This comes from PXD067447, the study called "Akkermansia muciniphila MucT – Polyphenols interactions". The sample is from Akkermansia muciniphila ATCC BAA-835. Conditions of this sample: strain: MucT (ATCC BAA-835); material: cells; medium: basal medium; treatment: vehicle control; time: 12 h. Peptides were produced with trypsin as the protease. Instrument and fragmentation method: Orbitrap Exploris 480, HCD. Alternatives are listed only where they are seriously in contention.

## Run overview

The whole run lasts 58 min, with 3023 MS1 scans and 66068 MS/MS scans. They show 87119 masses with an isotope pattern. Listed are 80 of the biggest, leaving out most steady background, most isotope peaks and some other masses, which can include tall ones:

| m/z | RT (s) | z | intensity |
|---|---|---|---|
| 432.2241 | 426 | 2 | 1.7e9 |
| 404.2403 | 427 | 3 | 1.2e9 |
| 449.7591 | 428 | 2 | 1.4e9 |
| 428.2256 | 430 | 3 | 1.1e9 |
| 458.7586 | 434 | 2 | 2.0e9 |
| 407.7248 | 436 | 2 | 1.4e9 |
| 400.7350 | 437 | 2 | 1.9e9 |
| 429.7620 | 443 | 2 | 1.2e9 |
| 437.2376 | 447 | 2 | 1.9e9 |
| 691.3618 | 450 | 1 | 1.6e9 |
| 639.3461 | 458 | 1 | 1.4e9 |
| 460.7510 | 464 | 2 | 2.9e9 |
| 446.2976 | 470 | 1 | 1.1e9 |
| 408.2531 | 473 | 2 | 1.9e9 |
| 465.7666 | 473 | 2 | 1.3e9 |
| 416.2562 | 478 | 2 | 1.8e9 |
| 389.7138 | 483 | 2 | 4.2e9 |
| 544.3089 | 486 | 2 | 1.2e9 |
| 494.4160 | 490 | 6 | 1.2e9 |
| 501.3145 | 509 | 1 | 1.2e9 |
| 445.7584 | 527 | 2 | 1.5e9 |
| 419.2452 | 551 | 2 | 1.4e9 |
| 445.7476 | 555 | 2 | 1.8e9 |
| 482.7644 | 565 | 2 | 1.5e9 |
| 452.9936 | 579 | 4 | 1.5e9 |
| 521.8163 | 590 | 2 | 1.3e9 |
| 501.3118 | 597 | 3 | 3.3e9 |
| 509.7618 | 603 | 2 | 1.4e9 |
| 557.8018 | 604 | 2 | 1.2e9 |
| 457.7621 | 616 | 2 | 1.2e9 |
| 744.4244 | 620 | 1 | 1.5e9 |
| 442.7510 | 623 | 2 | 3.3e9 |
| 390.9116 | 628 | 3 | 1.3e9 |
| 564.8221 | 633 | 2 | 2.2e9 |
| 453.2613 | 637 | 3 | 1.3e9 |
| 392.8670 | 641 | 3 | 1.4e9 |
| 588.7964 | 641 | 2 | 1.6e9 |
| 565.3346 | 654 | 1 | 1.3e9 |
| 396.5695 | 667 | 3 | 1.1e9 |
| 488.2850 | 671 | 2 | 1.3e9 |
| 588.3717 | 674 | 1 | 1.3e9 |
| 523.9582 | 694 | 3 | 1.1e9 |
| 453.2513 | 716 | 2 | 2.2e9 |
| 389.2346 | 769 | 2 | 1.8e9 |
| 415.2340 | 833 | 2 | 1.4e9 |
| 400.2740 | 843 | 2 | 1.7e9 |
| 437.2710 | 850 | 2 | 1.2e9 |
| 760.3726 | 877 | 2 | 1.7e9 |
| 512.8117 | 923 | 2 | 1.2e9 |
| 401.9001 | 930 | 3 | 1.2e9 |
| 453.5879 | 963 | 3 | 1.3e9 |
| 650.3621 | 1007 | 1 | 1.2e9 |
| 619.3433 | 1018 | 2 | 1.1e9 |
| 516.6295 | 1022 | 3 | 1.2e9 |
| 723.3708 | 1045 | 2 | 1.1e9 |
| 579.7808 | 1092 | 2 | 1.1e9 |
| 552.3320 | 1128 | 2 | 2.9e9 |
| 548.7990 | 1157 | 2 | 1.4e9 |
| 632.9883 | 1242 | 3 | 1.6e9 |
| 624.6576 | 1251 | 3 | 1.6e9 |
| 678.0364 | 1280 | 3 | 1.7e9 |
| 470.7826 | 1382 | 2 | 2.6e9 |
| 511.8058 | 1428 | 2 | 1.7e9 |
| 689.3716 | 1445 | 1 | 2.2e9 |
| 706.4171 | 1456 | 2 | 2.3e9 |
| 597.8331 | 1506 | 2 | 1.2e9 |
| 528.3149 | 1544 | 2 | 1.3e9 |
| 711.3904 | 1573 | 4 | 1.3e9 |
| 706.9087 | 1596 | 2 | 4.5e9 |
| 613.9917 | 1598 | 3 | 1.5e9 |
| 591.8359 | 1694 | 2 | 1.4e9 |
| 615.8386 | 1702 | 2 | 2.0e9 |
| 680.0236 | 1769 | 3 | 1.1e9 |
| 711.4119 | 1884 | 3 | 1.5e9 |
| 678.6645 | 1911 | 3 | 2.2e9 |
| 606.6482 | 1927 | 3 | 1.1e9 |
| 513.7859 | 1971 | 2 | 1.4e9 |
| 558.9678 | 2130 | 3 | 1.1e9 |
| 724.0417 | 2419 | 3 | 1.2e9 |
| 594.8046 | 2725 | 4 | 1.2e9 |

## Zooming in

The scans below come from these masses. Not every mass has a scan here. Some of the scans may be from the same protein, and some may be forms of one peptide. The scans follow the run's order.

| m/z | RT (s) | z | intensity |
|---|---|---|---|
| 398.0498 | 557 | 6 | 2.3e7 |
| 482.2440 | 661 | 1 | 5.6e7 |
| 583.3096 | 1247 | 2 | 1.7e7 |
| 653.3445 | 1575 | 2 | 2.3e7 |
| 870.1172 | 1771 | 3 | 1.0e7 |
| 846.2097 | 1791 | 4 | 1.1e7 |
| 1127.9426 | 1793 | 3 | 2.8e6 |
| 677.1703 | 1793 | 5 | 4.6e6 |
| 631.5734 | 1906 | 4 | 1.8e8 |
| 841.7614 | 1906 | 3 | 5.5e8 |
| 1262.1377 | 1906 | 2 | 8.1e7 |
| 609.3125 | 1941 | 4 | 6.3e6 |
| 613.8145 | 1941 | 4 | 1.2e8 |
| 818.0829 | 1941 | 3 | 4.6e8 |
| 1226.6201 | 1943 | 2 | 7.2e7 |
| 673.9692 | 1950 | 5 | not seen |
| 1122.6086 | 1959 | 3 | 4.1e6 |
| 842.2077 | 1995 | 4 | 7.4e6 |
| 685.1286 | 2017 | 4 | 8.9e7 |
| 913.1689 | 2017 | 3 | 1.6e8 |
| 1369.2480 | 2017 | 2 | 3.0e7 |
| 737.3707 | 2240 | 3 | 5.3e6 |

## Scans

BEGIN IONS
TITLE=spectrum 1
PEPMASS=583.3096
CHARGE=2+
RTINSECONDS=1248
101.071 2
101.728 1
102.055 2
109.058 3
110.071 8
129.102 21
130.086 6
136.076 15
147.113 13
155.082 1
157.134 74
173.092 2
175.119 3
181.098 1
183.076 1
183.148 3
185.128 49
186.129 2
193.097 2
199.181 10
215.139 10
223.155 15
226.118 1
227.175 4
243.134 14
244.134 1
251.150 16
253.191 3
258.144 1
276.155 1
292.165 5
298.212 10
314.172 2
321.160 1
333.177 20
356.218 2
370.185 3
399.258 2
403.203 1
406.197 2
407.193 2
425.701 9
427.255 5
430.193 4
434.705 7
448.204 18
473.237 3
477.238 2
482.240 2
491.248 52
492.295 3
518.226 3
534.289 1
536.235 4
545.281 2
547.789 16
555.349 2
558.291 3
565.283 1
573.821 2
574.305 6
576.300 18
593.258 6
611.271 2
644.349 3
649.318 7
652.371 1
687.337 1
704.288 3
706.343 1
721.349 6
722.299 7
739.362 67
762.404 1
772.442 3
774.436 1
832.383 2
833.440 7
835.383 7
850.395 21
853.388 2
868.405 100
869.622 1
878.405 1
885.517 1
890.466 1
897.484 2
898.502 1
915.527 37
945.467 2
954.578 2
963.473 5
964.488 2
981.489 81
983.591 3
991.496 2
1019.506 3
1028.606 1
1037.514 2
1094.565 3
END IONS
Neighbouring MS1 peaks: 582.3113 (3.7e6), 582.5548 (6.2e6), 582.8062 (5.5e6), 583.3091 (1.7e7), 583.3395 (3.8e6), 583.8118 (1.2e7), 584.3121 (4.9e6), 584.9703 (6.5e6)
What each peak is: y7 (868.405), y8 (981.489), a2 (157.134), y6 (739.362), y8^2+ (491.248), b2 (185.128), y7-18 (850.395), y1-18 (129.102), y3 (333.177), y5 (576.300), y4 (448.204), y9^2+ (547.789), imm Y (136.076), int(IE) (243.134), y1 (147.113), b3 (298.212), int(IE-28) (215.139), int(LI-28) (199.181), y7-18^2+ (425.701), y7^2+ (434.705), b7 (833.440), y1-17 (130.086), precursor-18^2+ (574.305), y6-18 (721.349), b4 (427.255), y8-18 (963.473), int(YK) (292.165), int(EYKD) (536.235), y4-18 (430.193), int(LI) (227.175), y6^2+ (370.185), b9 (1019.506), y5-18 (558.291), y9 (1094.565), int(YKD) (407.193), int(IEY) (406.197), a4 (399.258), imm E (102.055), y8-18^2+ (482.240), int(LIE) (356.218), y2-18 (258.144), b8 (890.466), int(IEYK) (534.289), y2 (276.155)
Assignment: ALIEYKDGEK
Conf.: 99%
Protein: Large ribosomal subunit protein uL2 (rplB, B2UMT7)

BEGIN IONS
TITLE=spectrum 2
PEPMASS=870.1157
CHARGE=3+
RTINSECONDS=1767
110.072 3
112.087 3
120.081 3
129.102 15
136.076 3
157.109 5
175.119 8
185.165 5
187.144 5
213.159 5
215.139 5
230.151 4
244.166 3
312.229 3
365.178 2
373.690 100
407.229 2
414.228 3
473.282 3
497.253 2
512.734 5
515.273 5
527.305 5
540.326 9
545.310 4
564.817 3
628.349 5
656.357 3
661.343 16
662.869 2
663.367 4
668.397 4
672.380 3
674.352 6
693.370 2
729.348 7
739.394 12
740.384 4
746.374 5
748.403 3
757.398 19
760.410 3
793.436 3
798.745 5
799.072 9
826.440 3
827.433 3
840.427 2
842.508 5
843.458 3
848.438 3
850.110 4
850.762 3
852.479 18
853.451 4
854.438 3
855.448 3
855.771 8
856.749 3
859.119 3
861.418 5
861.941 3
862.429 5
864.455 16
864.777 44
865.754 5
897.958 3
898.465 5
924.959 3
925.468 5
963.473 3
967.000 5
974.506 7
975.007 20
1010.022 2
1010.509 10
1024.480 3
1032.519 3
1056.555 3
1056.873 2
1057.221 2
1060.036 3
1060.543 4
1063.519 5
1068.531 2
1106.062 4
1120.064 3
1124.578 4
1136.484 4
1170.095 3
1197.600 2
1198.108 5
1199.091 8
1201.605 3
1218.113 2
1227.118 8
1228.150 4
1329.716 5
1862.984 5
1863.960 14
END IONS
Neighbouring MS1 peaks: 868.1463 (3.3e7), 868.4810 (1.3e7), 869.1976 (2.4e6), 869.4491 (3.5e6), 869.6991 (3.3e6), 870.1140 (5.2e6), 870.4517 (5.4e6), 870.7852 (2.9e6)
What each peak is: y6^2+ (373.690), b5 (661.343), precursor-17^3+ (864.455), y1 (175.119), y17^2+ (974.506), y6-17 (729.348), y6 (746.374), b16 (1862.984), y8^2+ (512.734), y1-18 (157.109), b9^2+ (515.273), y16^2+ isotope (925.468), b12-17^2+ (663.367), y9-17 (1136.484), imm F (120.081), imm Y (136.076), b6 (760.410), b10^2+ (564.817), imm R-17 (112.087), y16^2+ (924.959), y8 (1024.480), b12-18^2+ (662.869), y6-17^2+ (365.178), y21-17^2+ (1218.113), b7-17 (840.427)
Assignment: RNKFDVPATVLTIEYDPNRTCR
Conf.: 90%
Protein: Large ribosomal subunit protein uL2 (rplB, B2UMT7)

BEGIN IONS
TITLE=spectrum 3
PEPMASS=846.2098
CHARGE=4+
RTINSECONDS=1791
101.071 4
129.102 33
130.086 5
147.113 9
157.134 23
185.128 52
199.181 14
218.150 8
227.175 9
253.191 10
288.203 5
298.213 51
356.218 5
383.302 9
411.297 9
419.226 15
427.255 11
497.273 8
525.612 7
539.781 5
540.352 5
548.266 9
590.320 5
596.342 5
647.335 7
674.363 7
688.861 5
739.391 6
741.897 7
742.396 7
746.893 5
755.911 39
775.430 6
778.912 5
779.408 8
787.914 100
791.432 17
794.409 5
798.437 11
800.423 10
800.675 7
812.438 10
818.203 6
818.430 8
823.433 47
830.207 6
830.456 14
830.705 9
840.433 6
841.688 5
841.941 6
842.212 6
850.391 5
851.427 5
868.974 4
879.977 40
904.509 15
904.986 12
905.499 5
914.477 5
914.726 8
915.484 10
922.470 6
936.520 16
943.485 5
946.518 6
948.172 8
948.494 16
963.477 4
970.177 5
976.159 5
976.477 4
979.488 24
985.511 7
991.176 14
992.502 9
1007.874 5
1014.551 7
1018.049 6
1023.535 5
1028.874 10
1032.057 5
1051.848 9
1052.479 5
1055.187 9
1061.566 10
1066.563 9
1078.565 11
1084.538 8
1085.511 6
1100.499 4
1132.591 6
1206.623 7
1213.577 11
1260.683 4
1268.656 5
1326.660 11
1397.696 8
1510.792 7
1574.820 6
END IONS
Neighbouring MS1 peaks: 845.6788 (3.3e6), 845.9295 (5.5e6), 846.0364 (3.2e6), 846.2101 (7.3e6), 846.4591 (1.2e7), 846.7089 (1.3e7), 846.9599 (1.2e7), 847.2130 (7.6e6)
What each peak is: y15^2+ (787.914), b2 (185.128), b3 (298.213), y16^2+ (823.433), y17^2+ (879.977), y15-64^2+ (755.911), y1-18 (129.102), y9 (979.488), a2 (157.134), y16-64^2+ (791.432), y18^2+ (936.520), y4 (419.226), y27^3+ (991.176), int(LI-28) (199.181), precursor-64^4+ isotope (830.456), y10 (1078.565), int(ALIE) (427.255), y28^3+ (1028.874), y20^2+ (1061.566), b14^2+ (812.438), a4 (383.302), precursor-64^4+ 2nd isotope (830.705), y29^3+ (1066.563), y1 (147.113), int(LI) (227.175), y5 (548.266), b4 (411.297), y15-17^2+ (779.408), int(PTGLQ) (497.273), b13 (1510.792), y6 (647.335), y15^3+ (525.612), b12^2+ (674.363), y11 (1206.623), precursor-17^4+ (841.941), y15 (1574.820), y19^2+ (1018.049), precursor-64^4+ (830.207), b10 (1132.591), b8 (946.518), y7 (775.430), y14^2+ (739.391), y8 (922.470), b19^2+ (1032.057), y15-18^2+ (778.912), b19-17^2+ (1023.535), int(PTGLQV) (596.342), y13^2+ (688.861), b13-18^2+ (746.893), y1-17 (130.086), y10^2+ (539.781), int(LIE) (356.218), b15^2+ (868.974), imm Q (101.071), b11 (1260.683)
Assignment: IALIEYKDGEKSYILAPTGLQVGM[Oxidation]KVESGQK
Conf.: 99%
Protein: Large ribosomal subunit protein uL2 (rplB, B2UMT7)

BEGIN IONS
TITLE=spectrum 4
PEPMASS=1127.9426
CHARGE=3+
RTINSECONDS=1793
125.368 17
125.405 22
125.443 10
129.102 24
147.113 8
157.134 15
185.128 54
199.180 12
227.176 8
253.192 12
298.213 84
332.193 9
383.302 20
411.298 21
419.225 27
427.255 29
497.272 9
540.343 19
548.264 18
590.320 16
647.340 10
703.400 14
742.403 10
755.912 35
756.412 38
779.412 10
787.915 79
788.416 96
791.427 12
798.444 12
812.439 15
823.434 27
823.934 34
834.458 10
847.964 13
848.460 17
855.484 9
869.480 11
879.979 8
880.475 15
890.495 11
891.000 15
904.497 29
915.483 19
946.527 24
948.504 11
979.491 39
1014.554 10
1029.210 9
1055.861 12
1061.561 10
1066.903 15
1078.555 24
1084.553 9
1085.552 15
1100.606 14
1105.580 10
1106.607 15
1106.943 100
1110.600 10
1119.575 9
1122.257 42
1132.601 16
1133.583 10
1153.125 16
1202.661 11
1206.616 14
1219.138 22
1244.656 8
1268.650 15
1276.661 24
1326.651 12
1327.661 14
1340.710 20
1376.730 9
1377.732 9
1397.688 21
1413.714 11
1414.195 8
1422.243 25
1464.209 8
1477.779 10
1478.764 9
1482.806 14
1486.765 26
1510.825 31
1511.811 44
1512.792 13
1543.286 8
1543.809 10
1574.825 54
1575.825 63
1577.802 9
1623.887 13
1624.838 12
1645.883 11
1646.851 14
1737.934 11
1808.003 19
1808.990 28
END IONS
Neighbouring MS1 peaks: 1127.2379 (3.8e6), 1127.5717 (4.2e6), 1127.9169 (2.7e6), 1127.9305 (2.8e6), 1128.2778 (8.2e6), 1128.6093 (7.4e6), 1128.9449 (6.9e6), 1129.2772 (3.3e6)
The same neutral mass as scan 3, in a different charge state and at about the same time. The peaks in common include that scan's y9, y10, y11, y15, y15^2+, y16^2+, y17^2+ and y20^2+.
What each peak is: y15^2+ isotope (788.416), b3 (298.213), y15^2+ (787.915), y15 isotope (1575.825), b2 (185.128), y15 (1574.825), precursor-17^3+ (1122.257), y9 (979.491), y15-64^2+ isotope (756.412), y15-64^2+ (755.912), y16^2+ isotope (823.934), y15-64 (1510.825), b16^2+ (904.497), int(ALIE) (427.255), y16^2+ (823.434), y4 (419.225), b8 (946.527), y10 (1078.555), y1-18 (129.102), b4 (411.298), a4 (383.302), b5 (540.343), b16 (1808.003), y5 (548.264), b10 (1132.601), a2 (157.134), b14^2+ (812.439), y17^2+ isotope (880.475), precursor-64^3+ (1106.607), b6 (703.400), y11 (1206.616), b14 (1623.887), y16 (1645.883), y20^2+ (1061.561), y6 (647.340), y14 (1477.779), y10-64 (1014.554), y15-17^2+ (779.412), y3 (332.193), int(PTGLQ) (497.272), y13 isotope (1377.732), y13 (1376.730), y17^2+ (879.979), y1 (147.113)
Assignment: IALIEYKDGEKSYILAPTGLQVGM[Oxidation]KVESGQK
Conf.: 99%
Protein: Large ribosomal subunit protein uL2 (rplB, B2UMT7)

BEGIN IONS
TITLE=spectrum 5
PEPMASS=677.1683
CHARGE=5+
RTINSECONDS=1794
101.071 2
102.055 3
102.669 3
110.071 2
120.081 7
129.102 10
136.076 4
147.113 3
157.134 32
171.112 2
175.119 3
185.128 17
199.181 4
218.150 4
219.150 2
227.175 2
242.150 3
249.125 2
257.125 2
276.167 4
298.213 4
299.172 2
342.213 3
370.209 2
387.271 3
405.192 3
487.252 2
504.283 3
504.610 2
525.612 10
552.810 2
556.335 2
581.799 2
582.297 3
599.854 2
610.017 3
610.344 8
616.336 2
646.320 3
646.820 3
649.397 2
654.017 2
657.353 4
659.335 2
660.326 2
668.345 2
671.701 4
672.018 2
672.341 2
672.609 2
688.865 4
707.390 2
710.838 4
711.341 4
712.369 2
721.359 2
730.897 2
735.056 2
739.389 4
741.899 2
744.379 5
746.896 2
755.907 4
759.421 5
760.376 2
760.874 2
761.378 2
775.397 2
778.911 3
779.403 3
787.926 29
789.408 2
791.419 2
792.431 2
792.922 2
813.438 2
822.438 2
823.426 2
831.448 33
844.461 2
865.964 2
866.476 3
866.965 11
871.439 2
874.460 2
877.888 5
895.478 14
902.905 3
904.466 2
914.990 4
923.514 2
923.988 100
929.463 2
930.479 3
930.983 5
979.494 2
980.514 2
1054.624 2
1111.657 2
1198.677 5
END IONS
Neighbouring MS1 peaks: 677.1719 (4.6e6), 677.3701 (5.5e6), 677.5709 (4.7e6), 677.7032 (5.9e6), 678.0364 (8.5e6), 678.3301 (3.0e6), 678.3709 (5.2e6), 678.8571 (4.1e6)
Same neutral mass as scan 4, at another charge and at about the same time. The peaks in common include scan 4's b2, b3, y1, y9 and y16^2+.
What each peak is: a2 (157.134), b2 (185.128), y1-18 (129.102), y15^3+ (525.612), b3 (298.213), imm Y (136.076), y14^2+ (739.389), y13^2+ (688.865), imm E (102.055), y15-18^2+ (778.911), y15-17^2+ (779.403), y1 (147.113), y16^2+ (823.426), imm Q (101.071), y9 (979.494), y14-64^2+ (707.390)
Assignment: IALIEYKDGEKSYILAPTGLQVGM[Oxidation]KVESGQK
Conf.: 90%
Protein: Large ribosomal subunit protein uL2 (rplB, B2UMT7)
Apparently also in the isolation window: ALGGASGGYVSGPKEVVDVLR (3+), giving y1 (175.119), b3 (242.150), b4 (299.172), b5 (370.209), y3 (387.271), y9 (1054.624), y11 (1198.677)

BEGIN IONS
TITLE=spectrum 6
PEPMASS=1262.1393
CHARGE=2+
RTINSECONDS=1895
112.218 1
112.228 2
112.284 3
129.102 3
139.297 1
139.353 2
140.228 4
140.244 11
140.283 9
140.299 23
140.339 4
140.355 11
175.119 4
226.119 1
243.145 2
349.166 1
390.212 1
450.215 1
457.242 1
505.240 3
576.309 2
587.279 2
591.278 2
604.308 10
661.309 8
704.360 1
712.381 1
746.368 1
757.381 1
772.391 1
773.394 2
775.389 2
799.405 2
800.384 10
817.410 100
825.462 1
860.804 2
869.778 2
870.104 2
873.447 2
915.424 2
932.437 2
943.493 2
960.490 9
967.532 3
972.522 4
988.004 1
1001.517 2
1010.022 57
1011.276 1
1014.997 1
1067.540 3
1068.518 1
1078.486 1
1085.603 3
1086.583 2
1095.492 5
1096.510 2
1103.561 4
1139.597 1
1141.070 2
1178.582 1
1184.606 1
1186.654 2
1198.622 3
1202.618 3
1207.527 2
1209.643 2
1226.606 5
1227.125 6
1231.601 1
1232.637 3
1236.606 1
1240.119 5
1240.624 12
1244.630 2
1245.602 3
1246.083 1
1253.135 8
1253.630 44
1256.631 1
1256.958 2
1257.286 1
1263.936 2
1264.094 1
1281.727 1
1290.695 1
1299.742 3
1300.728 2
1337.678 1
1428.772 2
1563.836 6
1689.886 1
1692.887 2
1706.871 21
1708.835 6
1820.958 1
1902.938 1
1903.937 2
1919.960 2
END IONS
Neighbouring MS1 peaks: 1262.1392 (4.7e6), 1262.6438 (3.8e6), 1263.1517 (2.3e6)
What each peak is: y6 (817.410), y17^2+ (1010.022), precursor-17^2+ (1253.630), b15 (1706.871), b5 (604.308), y6-17 (800.384), y16^2+ (960.490), precursor-18^2+ (1253.135), y8 (1095.492), y1 (175.119), b9 (972.522), y18^2+ (1067.540), b4 (505.240), b10 (1085.603), b12 (1299.742), b13 (1428.772), y17-17^2+ (1001.517), b2 (243.145), y16-17 isotope (1903.937), y7-17 (915.424), y16 (1919.960), y19^2+ (1141.070), y6-18 (799.405), b5-17 (587.279), b8 (873.447), y7 (932.437), y9-17 (1207.527), b11 (1186.654), y16-17 (1902.938), b3 (390.212), y3 (450.215), y2 (349.166), b7 (772.391), y8-17 (1078.486), b2-17 (226.119), b12-18 (1281.727)
Assignment: NKFDVPATVLTIEYDPNRTC[Propionamide]R
Conf.: 90%
Protein: Large ribosomal subunit protein uL2 (rplB, B2UMT7)

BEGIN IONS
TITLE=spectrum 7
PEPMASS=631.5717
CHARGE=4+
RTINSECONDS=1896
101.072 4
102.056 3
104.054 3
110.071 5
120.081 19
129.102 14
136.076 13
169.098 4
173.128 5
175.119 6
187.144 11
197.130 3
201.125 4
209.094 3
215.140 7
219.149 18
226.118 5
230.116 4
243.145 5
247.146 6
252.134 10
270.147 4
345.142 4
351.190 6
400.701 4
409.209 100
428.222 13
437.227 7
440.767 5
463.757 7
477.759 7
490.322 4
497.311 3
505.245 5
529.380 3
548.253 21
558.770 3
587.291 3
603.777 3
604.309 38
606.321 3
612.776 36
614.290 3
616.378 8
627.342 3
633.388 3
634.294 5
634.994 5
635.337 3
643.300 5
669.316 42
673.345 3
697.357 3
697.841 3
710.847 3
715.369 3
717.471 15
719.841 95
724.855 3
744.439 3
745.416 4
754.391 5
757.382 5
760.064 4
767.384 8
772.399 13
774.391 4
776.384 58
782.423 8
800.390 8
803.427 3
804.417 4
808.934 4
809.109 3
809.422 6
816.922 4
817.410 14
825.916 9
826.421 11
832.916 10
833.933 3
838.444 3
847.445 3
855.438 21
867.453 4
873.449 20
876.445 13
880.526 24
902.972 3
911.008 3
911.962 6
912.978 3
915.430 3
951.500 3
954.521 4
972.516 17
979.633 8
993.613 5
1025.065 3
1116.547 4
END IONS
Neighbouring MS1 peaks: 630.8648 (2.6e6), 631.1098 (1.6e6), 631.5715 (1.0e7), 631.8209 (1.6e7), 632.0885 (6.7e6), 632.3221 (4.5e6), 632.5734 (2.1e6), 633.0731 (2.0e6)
Same neutral mass as scan 6, in a different charge state and at about the same time. Shared peaks include scan 6's b2, b4, b5, b7, b8, b9, y1 and y6.
What each peak is: y6^2+ (409.209), y11^2+ (719.841), y12^2+ (776.384), y10^2+ (669.316), b5 (604.309), y9^2+ (612.776), b8-18 (855.438), y8^2+ (548.253), b8 (873.449), imm F (120.081), b9 (972.516), y6 (817.410), y14^2+ (876.445), b8-18^2+ (428.222), imm Y (136.076), b7 (772.399), int(LT-28) (187.144), y13^2+ isotope (826.421), int(PAT-18) (252.134), y13^2+ (825.916), y6-17 (800.390), y12-18^2+ (767.384), b9-18^2+ (477.759), b8^2+ (437.227), int(LT) (215.140), y15^2+ (911.962), y1 (175.119), int(TV-28) (173.128), b4 (505.245), b2-17 (226.118), int(PNRTC[Propionamide]) (643.300), b2 (243.145), b7-18 (754.391), int(PA) (169.098), int(TV) (201.125), int(PAT) (270.147), int(VP) (197.130), y4 (606.321), imm E (102.056)
Assignment: NKFDVPATVLTIEYDPNRTC[Propionamide]R
Conf.: 70%
Alternatives: none of these (confidence 30%)
Protein: Large ribosomal subunit protein uL2 (rplB, B2UMT7), if the peptide is right

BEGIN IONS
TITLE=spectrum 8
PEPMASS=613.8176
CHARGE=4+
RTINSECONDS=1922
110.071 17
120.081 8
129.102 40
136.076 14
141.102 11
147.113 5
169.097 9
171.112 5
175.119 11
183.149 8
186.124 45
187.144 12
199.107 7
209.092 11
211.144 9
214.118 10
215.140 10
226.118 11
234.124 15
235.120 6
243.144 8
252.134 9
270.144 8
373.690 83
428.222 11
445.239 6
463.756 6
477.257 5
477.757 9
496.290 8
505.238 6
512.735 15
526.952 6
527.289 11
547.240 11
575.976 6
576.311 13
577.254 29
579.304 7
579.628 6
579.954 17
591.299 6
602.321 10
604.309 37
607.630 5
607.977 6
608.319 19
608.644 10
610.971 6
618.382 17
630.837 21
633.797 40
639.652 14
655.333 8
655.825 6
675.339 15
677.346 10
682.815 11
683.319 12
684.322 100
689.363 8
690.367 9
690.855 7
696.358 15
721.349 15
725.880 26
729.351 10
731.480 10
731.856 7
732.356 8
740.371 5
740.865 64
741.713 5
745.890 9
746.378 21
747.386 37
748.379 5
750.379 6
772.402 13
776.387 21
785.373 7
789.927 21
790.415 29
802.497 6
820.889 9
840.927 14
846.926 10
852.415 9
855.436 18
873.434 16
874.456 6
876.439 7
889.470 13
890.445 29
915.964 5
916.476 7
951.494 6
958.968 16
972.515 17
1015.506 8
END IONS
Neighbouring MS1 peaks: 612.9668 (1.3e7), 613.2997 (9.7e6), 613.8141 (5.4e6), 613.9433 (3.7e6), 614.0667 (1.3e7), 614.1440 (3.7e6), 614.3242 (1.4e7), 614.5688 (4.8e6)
Against scan 6, this peptide measures about 71.02 Da lighter. Recurring here: that scan's b2, b4, b5, b7, b9 and y1. Shifted by that mass: that scan's y6 to 746.378.
What each peak is: y11^2+ (684.322), y6^2+ (373.690), y12^2+ (740.865), y10^2+ (633.797), b5 (604.309), y9^2+ (577.254), y6 (746.378), b8-18 (855.436), b9 (972.515), y8^2+ (512.735), y14^2+ (840.927), imm Y (136.076), a5 (576.311), b7 (772.402), int(LT-28) (187.144), int(PA-28) (141.102), b2-17 (226.118), y1 (175.119), b8-18^2+ (428.222), y6-17 (729.351), int(LT) (215.140), int(PA) (169.097), b9-18^2+ (477.757), int(PAT-18) (252.134), y12-17^2+ (732.356), imm F (120.081), int(PAT) (270.144), b2 (243.144), y12-18^2+ (731.856), y15^2+ (876.439), b4 (505.238), y16-18^2+ (915.964)
Assignment: NKFDVPATVLTIEYDPNRTCR
Conf.: 90%
Protein: Large ribosomal subunit protein uL2 (rplB, B2UMT7)
Apparently also in the isolation window: NFKAEVYVLTKEEGGR (3+), giving y6 (675.339), b6 (689.363), y7 (776.387), y8 (889.470), b8 (951.494)

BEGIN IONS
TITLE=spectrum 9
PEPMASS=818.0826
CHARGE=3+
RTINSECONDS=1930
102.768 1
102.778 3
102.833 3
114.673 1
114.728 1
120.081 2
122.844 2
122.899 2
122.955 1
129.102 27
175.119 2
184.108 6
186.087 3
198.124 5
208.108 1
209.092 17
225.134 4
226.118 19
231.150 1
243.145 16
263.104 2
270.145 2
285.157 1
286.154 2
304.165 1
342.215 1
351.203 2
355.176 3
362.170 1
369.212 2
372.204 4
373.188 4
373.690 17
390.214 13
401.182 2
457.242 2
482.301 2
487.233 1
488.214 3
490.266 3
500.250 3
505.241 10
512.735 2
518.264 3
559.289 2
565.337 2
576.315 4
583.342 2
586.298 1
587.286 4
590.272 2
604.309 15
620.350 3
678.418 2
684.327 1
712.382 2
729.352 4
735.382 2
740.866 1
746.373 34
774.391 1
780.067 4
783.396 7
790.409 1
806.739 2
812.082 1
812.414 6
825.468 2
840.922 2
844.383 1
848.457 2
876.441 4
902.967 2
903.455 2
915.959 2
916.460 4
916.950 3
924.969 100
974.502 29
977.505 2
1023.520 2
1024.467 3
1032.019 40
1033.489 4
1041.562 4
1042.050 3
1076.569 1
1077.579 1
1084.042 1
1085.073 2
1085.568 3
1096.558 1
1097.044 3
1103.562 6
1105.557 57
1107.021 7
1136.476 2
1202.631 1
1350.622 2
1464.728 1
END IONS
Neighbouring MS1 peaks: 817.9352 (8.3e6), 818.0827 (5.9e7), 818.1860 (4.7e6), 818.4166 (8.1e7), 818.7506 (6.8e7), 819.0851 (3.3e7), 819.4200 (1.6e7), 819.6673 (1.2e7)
Same neutral mass as scan 8, in a different charge state and at about the same time. The peaks in common include scan 8's y1, y6, y6^2+, y8^2+, y11^2+, y12^2+, y14^2+ and y15^2+.
What each peak is: y16^2+ (924.969), y19^2+ (1105.557), y18^2+ (1032.019), y6 (746.373), y17^2+ (974.502), b2-17 (226.118), y6^2+ (373.690), b2 (243.145), b5 (604.309), b3 (390.214), b4 (505.241), precursor-17^3+ (812.414), b3-18 (372.204), y20^3+ (780.067), y16-17^2+ (916.460), b3-17 (373.188), a5 (576.315), b5-17 (587.286), b2-18 (225.134), y6-17 (729.352), y15^2+ (876.441), y19-17^2+ (1097.044), int(KFDV) (490.266), b4-17 (488.214), y8 (1024.467), y14^2+ (840.922), y8^2+ (512.735), y9-17 (1136.476), y16-18^2+ (915.959), y1 (175.119), y11-17 (1350.622), int(FD) (263.104), int(VPAT) (369.212), int(PAT) (270.145), int(PATVLT) (583.342), imm F (120.081), y12^2+ (740.866), b5-18 (586.298), y11^2+ (684.327), precursor-18^3+ (812.082), int(FDV) (362.170), b4-18 (487.233)
Assignment: NKFDVPATVLTIEYDPNRTCR
Conf.: 99%
Protein: Large ribosomal subunit protein uL2 (rplB, B2UMT7)

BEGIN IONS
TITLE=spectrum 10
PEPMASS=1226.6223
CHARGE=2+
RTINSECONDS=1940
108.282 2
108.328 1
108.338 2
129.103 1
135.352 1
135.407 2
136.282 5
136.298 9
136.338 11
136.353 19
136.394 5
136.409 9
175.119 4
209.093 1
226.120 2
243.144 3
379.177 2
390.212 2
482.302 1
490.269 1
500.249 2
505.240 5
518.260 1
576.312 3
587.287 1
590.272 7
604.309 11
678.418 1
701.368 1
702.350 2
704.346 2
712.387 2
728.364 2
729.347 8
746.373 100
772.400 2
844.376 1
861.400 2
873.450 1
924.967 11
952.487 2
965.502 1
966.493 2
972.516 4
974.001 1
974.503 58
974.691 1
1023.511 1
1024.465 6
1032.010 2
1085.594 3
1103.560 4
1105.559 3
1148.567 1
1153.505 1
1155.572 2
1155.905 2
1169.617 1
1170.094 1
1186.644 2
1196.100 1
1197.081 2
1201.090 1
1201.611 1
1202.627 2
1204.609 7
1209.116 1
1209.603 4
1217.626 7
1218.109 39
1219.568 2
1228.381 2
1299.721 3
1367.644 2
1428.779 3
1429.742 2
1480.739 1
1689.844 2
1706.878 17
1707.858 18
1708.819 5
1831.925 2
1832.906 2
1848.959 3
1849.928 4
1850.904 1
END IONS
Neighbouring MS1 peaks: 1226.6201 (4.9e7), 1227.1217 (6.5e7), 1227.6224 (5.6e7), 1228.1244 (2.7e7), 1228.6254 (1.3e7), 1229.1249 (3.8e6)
Same neutral mass as scan 9, at another charge and at about the same time. The peaks in common include scan 9's b5, y1, y6, y8, y16^2+, y17^2+, y18^2+ and y19^2+.
What each peak is: y6 (746.373), y17^2+ (974.503), precursor-17^2+ (1218.109), b15 (1706.878), b5 (604.309), y16^2+ (924.967), y6-17 (729.347), precursor-18^2+ (1217.626), y8 (1024.465), b4 (505.240), b9 (972.516), y1 (175.119), y19^2+ (1105.559), b13 (1428.779), y16 (1848.959), b10 (1085.594), b12 (1299.721), b2 (243.144), a5 (576.312), y18^2+ (1032.010), y16-17 (1831.925), b3 (390.212), y6-18 (728.364), y7 (861.400), b15-17 (1689.844), y3 (379.177), b11 (1186.644), y11 (1367.644), b7 (772.400), b2-17 (226.120), y9 (1153.505), b8 (873.450), int(KFDV) (490.269), y4-17 (518.260), y18-17^2+ (1023.511), y7-17 (844.376), y20^2+ (1169.617), b5-17 (587.287), y17-18^2+ (965.502), b6 (701.368), y12 (1480.739)
Assignment: NKFDVPATVLTIEYDPNRTCR
Conf.: 99%
Protein: Large ribosomal subunit protein uL2 (rplB, B2UMT7)

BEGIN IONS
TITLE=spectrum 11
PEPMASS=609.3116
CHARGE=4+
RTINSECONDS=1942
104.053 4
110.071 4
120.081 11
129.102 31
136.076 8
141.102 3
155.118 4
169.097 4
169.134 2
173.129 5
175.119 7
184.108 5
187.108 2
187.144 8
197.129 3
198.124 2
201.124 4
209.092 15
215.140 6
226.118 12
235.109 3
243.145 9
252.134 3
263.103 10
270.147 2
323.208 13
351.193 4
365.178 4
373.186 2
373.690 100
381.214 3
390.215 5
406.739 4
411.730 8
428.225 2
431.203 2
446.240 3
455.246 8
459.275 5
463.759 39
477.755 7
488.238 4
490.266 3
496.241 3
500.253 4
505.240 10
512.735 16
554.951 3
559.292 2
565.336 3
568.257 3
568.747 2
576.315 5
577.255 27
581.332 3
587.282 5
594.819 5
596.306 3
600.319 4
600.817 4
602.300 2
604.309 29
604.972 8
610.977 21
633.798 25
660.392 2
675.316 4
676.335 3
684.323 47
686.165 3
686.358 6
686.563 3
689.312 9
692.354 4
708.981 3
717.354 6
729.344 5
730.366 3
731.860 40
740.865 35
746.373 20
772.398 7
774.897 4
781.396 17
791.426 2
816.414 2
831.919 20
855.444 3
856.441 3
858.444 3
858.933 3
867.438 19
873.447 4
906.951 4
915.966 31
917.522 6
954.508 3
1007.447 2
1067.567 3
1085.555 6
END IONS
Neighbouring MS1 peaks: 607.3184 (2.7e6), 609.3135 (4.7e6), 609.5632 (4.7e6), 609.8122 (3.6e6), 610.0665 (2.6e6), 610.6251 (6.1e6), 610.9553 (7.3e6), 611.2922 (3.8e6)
What each peak is: y6^2+ (373.690), y12^2+ (731.860), y16^2+ (915.966), b5 (604.309), y9^2+ (577.255), y10^2+ (633.798), y16^3+ (610.977), y6 (746.373), y14^2+ (831.919), y15^2+ (867.438), y13^2+ (781.396), y8^2+ (512.735), b2-17 (226.118), imm F (120.081), b4 (505.240), int(FD) (263.103), b2 (243.145), imm Y (136.076), b7 (772.398), y1 (175.119), b9-18^2+ (477.755), b5-17 (587.282), b3 (390.215), y6-17 (729.344), a5 (576.315), int(TV-28) (173.129), b8 (873.447), y11^2+ (675.316), y16-18^2+ (906.951), int(PA) (169.097), y6-17^2+ (365.178), int(TV) (201.124), y12^3+ (488.238), b8-18 isotope (856.441), b9-18 (954.508), int(VP) (197.129), int(PAT-18) (252.134), b8-18 (855.444), y9-18^2+ (568.257), int(FD-28) (235.109), int(PA-28) (141.102), int(KFDV) (490.266), y14^3+ (554.951), int(PATVLT[Dehydrated]) (565.336), b8-18^2+ (428.225), int(PAT) (270.147), y7^2+ (431.203), int(VP-28) (169.134), b3-17 (373.186), y9-17^2+ (568.747)
Assignment: NKFDVPATVLT[Dehydrated]IEYDPNRTCR
Conf.: 45%
Alternatives: NKFDVPAT[Dehydrated]VLTIEYDPNRTCR (confidence 10%); none of these (confidence 45%)
The site of the modification is ambiguous.
Protein: Large ribosomal subunit protein uL2 (rplB, B2UMT7), if the peptide is right

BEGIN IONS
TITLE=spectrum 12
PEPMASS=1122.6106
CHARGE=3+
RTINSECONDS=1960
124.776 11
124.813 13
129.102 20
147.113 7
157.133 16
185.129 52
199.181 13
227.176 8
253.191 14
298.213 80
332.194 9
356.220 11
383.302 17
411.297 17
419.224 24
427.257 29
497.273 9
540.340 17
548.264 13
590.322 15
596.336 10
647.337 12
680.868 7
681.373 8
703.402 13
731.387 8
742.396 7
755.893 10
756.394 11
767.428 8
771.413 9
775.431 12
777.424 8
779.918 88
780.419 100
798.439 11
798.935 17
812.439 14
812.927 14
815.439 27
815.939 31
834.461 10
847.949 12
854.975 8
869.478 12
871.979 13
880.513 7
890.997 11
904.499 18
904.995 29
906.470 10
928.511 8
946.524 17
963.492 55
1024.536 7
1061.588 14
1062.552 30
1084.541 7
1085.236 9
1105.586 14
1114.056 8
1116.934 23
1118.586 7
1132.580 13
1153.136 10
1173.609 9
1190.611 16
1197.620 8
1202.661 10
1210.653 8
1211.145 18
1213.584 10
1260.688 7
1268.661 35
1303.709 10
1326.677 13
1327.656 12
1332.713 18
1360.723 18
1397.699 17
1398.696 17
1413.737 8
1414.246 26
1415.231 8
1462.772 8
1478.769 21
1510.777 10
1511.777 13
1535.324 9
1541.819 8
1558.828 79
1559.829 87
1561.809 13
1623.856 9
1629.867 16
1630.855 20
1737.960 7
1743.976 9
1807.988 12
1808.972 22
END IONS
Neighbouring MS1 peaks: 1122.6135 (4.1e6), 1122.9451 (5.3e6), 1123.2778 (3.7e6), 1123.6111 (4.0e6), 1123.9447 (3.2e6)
Against scan 5, this peptide measures about 16.00 Da lighter. Recurring here: scan 5's b2, b3 and y1. Shifted by that mass, divided by the ion's charge: that scan's y9 to 963.492, y13^2+ to 680.868, y14^2+ to 731.387, y16^2+ to 815.439.
What each peak is: y15^2+ isotope (780.419), y15^2+ (779.918), y15 isotope (1559.829), b3 (298.213), y15 (1558.828), y9 (963.492), b2 (185.129), y16^2+ isotope (815.939), y10 (1062.552), int(ALIE) (427.257), b16^2+ isotope (904.995), y16^2+ (815.439), y26^2+ isotope (1414.246), y4 (419.224), precursor-17^3+ (1116.934), y1-18 (129.102), y13 (1360.723), b16^2+ (904.499), y23^2+ isotope (1211.145), b8 (946.524), a4 (383.302), b5 (540.340), b4 (411.297), y16 (1629.867), y11 (1190.611), a2 (157.133), b14^2+ (812.439), b10 (1132.580), y5 (548.264), b6 (703.402), b13 isotope (1511.777), int(LI-28) (199.181), y17^2+ (871.979), b16 (1807.988), y7 (775.431), y6 (647.337), int(LIE) (356.220), b13^2+ isotope (756.394), b13^2+ (755.893), b13 (1510.777), y8 (906.470), y12 (1303.709), b14 (1623.856), int(PTGLQ) (497.273), y3 (332.194), y15-17^2+ (771.413), y26^2+ (1413.737), y13^2+ isotope (681.373), y18^2+ (928.511), y14^2+ (731.387), int(LI) (227.176), y23^2+ (1210.653), y1 (147.113), b11 (1260.688), y13^2+ (680.868)
Assignment: IALIEYKDGEKSYILAPTGLQVGMKVESGQK
Conf.: 99%
Protein: Large ribosomal subunit protein uL2 (rplB, B2UMT7)

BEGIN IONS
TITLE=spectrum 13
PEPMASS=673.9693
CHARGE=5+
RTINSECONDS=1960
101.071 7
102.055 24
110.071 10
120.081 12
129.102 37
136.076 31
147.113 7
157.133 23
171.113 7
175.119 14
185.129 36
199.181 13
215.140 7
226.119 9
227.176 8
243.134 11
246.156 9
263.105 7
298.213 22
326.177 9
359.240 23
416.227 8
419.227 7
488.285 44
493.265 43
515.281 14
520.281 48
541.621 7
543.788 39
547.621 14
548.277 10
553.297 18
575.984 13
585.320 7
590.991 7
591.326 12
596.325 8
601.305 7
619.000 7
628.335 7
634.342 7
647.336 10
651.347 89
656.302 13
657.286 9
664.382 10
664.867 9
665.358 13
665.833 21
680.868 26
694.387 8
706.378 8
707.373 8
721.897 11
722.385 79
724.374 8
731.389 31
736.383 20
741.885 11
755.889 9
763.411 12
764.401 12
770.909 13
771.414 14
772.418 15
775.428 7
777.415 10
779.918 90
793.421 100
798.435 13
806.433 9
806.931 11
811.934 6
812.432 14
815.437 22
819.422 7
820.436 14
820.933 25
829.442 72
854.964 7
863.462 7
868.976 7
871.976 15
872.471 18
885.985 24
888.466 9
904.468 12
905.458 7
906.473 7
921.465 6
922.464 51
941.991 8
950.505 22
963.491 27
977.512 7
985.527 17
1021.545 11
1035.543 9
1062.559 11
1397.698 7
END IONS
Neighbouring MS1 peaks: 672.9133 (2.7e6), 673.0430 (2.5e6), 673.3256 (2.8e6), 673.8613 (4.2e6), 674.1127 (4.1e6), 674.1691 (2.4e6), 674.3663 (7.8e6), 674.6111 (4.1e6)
Same neutral mass as scan 12, in a different charge state and at about the same time. The peaks in common include that scan's y8, y9, y10, y13^2+, y14^2+, y15^2+, y16^2+ and y17^2+.
What each peak is: y15^2+ (779.918), y30^5+ (651.347), y14-18^2+ (722.385), y15^3+ (520.281), b9-18^2+ (493.265), y1-18 (129.102), b2 (185.129), imm Y (136.076), y14^2+ (731.389), y9 (963.491), y13^2+ (680.868), imm E (102.055), a2 (157.133), y16^2+ (815.437), b3 (298.213), y17^2+ isotope (872.471), b9-18 (985.527), y17^2+ (871.976), y15-17^2+ (771.414), b14^2+ (812.432), y15-18^2+ (770.909), b12-18^2+ (665.358), y16-17^2+ (806.931), y10 (1062.559), y6 (647.336), b13^2+ (755.889), y16-18^2+ (806.433), y25^3+ (888.466), y7 (775.428), y8 (906.473), y17-17^2+ (863.462), y1 (147.113), b15^2+ (868.976), y4 (419.227), imm Q (101.071)
Assignment: IALIEYKDGEKSYILAPTGLQVGMKVESGQK
Conf.: 99%
Protein: Large ribosomal subunit protein uL2 (rplB, B2UMT7)

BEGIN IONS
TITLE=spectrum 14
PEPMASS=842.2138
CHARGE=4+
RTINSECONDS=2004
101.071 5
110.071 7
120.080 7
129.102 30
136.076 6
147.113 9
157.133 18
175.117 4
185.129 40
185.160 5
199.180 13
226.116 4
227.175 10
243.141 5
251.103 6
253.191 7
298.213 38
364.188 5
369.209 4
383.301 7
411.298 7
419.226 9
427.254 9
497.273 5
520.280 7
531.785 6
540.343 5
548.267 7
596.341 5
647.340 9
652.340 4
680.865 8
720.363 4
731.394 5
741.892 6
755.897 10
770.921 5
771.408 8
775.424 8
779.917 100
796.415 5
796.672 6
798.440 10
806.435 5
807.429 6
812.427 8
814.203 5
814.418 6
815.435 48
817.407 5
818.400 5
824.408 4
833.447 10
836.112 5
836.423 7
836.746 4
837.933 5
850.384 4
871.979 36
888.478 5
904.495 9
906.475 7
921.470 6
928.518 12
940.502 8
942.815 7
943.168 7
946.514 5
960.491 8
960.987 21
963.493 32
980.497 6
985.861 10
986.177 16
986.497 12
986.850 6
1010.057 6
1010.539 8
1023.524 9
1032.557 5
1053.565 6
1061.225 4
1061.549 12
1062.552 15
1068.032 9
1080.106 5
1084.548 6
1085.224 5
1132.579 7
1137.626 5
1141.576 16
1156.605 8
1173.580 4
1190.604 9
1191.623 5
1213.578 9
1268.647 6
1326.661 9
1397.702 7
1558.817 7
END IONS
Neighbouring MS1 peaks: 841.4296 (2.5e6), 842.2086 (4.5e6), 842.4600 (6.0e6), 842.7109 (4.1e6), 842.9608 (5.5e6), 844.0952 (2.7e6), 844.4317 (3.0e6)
The same neutral mass as scan 13, at another charge. The peaks in common include scan 13's y10, y13^2+, y14^2+, y15^2+, y15^3+, y16^2+, y17^2+ and y25^3+.
What each peak is: y15^2+ (779.917), y16^2+ (815.435), b2 (185.129), b3 (298.213), y17^2+ (871.979), y9 (963.493), y1-18 (129.102), a2 (157.133), y10 (1062.552), int(LI-28) (199.180), y18^2+ (928.518), y27^3+ (985.861), int(LI) (227.175), b13^2+ (755.897), y4 (419.226), int(ALIE) (427.254), y11 (1190.604), y6 (647.340), b16^2+ (904.495), y28^3+ (1023.524), y1 (147.113), y13^2+ (680.865), b14^2+ (812.427), y7 (775.424), y15-17^2+ (771.408), b4 (411.298), y15 (1558.817), b10 (1132.579), y15^3+ (520.280), y5 (548.267), a4 (383.301), y8 (906.475), y26^3+ (942.815), y20^2+ (1053.565), y19^2+ (1010.057), y23^3+ (807.429), imm Y (136.076), y10^2+ (531.785), int(SY) (251.103), b5 (540.343), y14^2+ (731.394), int(PTGLQ) (497.273), b8 (946.514), b20-17^2+ (1080.106), imm Q (101.071), int(PTGLQV) (596.341), y15-18^2+ (770.921), y16-18^2+ (806.435), int(SYI) (364.188), y25^3+ (888.478), y29^3+ (1061.225), y11-17 (1173.580)
Assignment: IALIEYKDGEKSYILAPTGLQVGMKVESGQK
Conf.: 90%
Protein: Large ribosomal subunit protein uL2 (rplB, B2UMT7)

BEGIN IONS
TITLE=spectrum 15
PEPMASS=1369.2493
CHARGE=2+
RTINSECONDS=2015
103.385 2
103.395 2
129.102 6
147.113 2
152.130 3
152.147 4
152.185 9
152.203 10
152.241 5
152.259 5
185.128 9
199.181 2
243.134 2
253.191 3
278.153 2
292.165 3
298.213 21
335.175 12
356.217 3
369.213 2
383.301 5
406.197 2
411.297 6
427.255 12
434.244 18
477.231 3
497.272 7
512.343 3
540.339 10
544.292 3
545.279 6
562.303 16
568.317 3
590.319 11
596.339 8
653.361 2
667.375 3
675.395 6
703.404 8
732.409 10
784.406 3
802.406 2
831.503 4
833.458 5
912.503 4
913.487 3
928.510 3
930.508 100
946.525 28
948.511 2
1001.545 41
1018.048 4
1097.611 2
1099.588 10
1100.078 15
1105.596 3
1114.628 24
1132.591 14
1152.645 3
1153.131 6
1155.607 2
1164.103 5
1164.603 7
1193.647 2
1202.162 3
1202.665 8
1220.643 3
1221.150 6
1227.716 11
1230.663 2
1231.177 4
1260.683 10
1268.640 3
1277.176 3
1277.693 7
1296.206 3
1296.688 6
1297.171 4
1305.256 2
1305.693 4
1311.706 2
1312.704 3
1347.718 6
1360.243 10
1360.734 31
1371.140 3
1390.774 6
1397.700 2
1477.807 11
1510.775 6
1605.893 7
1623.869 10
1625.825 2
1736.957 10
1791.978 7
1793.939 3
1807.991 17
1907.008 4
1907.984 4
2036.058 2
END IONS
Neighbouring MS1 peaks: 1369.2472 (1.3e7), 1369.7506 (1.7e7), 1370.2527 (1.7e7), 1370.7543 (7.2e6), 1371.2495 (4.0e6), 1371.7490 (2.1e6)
Relative to scan 12, this peptide measures about 628.33 Da lighter. Shared peaks include that scan's b6, b8, b10, b11, b13, b14, b16 and y1. Moved by the same mass, divided by the ion's charge: scan 12's y9 to 335.175 (y3 here), y13 to 732.409 (y7 here), y15 to 930.508 (y9 here), y16 to 1001.545 (y10 here), y26^2+ to 1099.588 (y20^2+ here).
What each peak is: y9 (930.508), y10 (1001.545), precursor-17^2+ (1360.734), b8 (946.525), y11 (1114.628), b3 (298.213), y4 (434.244), b16 (1807.991), y5 (562.303), b10 (1132.591), y3 (335.175), int(ALIE) (427.255), y14 (1477.807), y12 (1227.716), b15 (1736.957), y20^2+ (1099.588), b14 (1623.869), y7 (732.409), precursor-18^2+ (1360.243), b11 (1260.683), b5 (540.339), b2 (185.128), b22^2+ isotope (1202.665), int(PTGLQV) (596.339), b6 (703.404), y21^2+ isotope (1164.603), y17 (1791.978), int(PTGLQ) (497.272), y15 (1605.893), b13 (1510.775), y22^2+ isotope (1221.150), y1-18 (129.102), y13 (1390.774), b4 (411.297), b12 (1347.718), y5-17 (545.279), y8 (833.458), a4 (383.301), y21^2+ (1164.103), y19^2+ (1018.048), b7 (831.503), y18 (1907.008), y9-18 (912.503), y22^2+ (1220.643), y9-17 (913.487), b22^2+ (1202.162), y23^2+ (1277.176), b8-18 (928.510), y24^2+ (1312.704), int(LIE) (356.217), int(YK) (292.165), a5 (512.343), b24^2+ (1296.206), y1 (147.113), int(PTGL) (369.213), b23^2+ (1230.663), y11-17 (1097.611), b22-17^2+ (1193.647), int(IE) (243.134), y2 (278.153), int(IEY) (406.197)
Assignment: IALIEYKDGEKSYILAPTGLQVGMK
Conf.: 99%
Protein: Large ribosomal subunit protein uL2 (rplB, B2UMT7)

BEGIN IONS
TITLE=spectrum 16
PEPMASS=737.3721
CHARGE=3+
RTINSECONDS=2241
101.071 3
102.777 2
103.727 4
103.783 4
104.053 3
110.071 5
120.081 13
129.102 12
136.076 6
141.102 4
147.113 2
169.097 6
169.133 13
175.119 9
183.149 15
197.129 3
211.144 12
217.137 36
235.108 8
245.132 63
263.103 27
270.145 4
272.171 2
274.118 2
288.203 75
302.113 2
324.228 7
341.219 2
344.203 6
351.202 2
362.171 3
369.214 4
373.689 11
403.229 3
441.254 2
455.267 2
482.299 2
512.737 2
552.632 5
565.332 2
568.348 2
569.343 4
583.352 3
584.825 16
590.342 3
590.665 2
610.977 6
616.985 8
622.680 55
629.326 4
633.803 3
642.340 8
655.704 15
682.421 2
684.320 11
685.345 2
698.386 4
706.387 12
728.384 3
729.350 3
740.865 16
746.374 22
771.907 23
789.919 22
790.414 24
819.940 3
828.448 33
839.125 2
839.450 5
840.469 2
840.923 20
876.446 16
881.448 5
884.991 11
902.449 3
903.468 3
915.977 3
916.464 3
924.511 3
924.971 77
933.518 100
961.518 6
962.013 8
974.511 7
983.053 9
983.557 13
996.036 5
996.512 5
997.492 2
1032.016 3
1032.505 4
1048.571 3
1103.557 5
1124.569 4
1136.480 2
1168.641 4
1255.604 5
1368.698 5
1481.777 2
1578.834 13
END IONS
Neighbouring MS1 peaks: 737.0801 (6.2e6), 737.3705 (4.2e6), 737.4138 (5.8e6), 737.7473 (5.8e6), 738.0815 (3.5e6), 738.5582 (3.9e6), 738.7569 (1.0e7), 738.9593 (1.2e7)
Relative to scan 9, this peptide measures about 242.13 Da lighter. The peaks in common include scan 9's y8^2+, y11^2+, y12^2+, y14^2+, y15^2+, y16^2+, y17^2+ and y18^2+. Shifted by that mass: that scan's b4 to 263.103 (b2 here), b5 to 362.171 (b3 here).
What each peak is: y16^2+ (924.971), b2 (263.103), y6 (746.374), y14^2+ (840.923), y15^2+ (876.446), y12^2+ (740.865), imm F (120.081), y11^2+ (684.320), y6^2+ (373.689), y1 (175.119), a2 (235.108), y16^3+ (616.985), y17^2+ (974.511), imm Y (136.076), b11-18 (1168.641), int(PAT) (270.145), int(VPAT) (369.214), b16^2+ (916.464), y16-18^2+ (915.977), y6-17 (729.350), y10^2+ (633.803), b3 (362.171), y18^2+ (1032.016), y9-17 (1136.480), y8^2+ (512.737), int(PATVL) (482.299)
Assignment: FDVPATVLTIEYDPNRTCR
Conf.: 99%
Protein: Large ribosomal subunit protein uL2 (rplB, B2UMT7)
Apparently also in the isolation window: LMVPILMKDGLNVRPEDLR (3+), giving b2 (245.132), y2 (288.203), b3 (344.203), y3 (403.229), b4 (441.254), y5 (629.326)

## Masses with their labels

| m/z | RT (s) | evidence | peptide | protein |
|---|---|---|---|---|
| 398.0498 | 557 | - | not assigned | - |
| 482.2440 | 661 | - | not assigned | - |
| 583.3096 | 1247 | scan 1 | ALIEYKDGEK | rplB |
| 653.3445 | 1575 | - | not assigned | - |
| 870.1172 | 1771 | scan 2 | RNKFDVPATVLTIEYDPNRTCR | rplB |
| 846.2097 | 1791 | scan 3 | IALIEYKDGEKSYILAPTGLQVGM[Oxidation]KVESGQK | rplB |
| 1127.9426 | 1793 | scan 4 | IALIEYKDGEKSYILAPTGLQVGM[Oxidation]KVESGQK | rplB |
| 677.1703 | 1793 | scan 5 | IALIEYKDGEKSYILAPTGLQVGM[Oxidation]KVESGQK | rplB |
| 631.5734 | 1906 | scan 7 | NKFDVPATVLTIEYDPNRTC[Propionamide]R (uncertain) | rplB, if the peptide is right |
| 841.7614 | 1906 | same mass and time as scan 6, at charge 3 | NKFDVPATVLTIEYDPNRTC[Propionamide]R | rplB |
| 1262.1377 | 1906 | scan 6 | NKFDVPATVLTIEYDPNRTC[Propionamide]R | rplB |
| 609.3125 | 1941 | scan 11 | NKFDVPATVLT[Dehydrated]IEYDPNRTCR (only a guess) | rplB, if the peptide is right |
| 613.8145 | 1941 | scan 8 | NKFDVPATVLTIEYDPNRTCR | rplB |
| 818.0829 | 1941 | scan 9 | NKFDVPATVLTIEYDPNRTCR | rplB |
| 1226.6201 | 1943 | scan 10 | NKFDVPATVLTIEYDPNRTCR | rplB |
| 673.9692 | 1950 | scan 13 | IALIEYKDGEKSYILAPTGLQVGMKVESGQK | rplB |
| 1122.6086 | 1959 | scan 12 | IALIEYKDGEKSYILAPTGLQVGMKVESGQK | rplB |
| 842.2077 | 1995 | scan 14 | IALIEYKDGEKSYILAPTGLQVGMKVESGQK | rplB |
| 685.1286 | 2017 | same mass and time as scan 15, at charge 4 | IALIEYKDGEKSYILAPTGLQVGMK | rplB |
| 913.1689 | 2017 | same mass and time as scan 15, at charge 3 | IALIEYKDGEKSYILAPTGLQVGMK | rplB |
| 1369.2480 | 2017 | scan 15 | IALIEYKDGEKSYILAPTGLQVGMK | rplB |
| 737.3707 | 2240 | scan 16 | FDVPATVLTIEYDPNRTCR | rplB |

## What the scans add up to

- Scans 1, 2, 3, 4, 5, 6, 8, 9, 10, 12, 13, 14, 15 and 16: 6 peptides of Large ribosomal subunit protein uL2 (rplB, B2UMT7). These scans cover residues 69-121 of its 278 residues. Scans 7 and 11 may belong here too.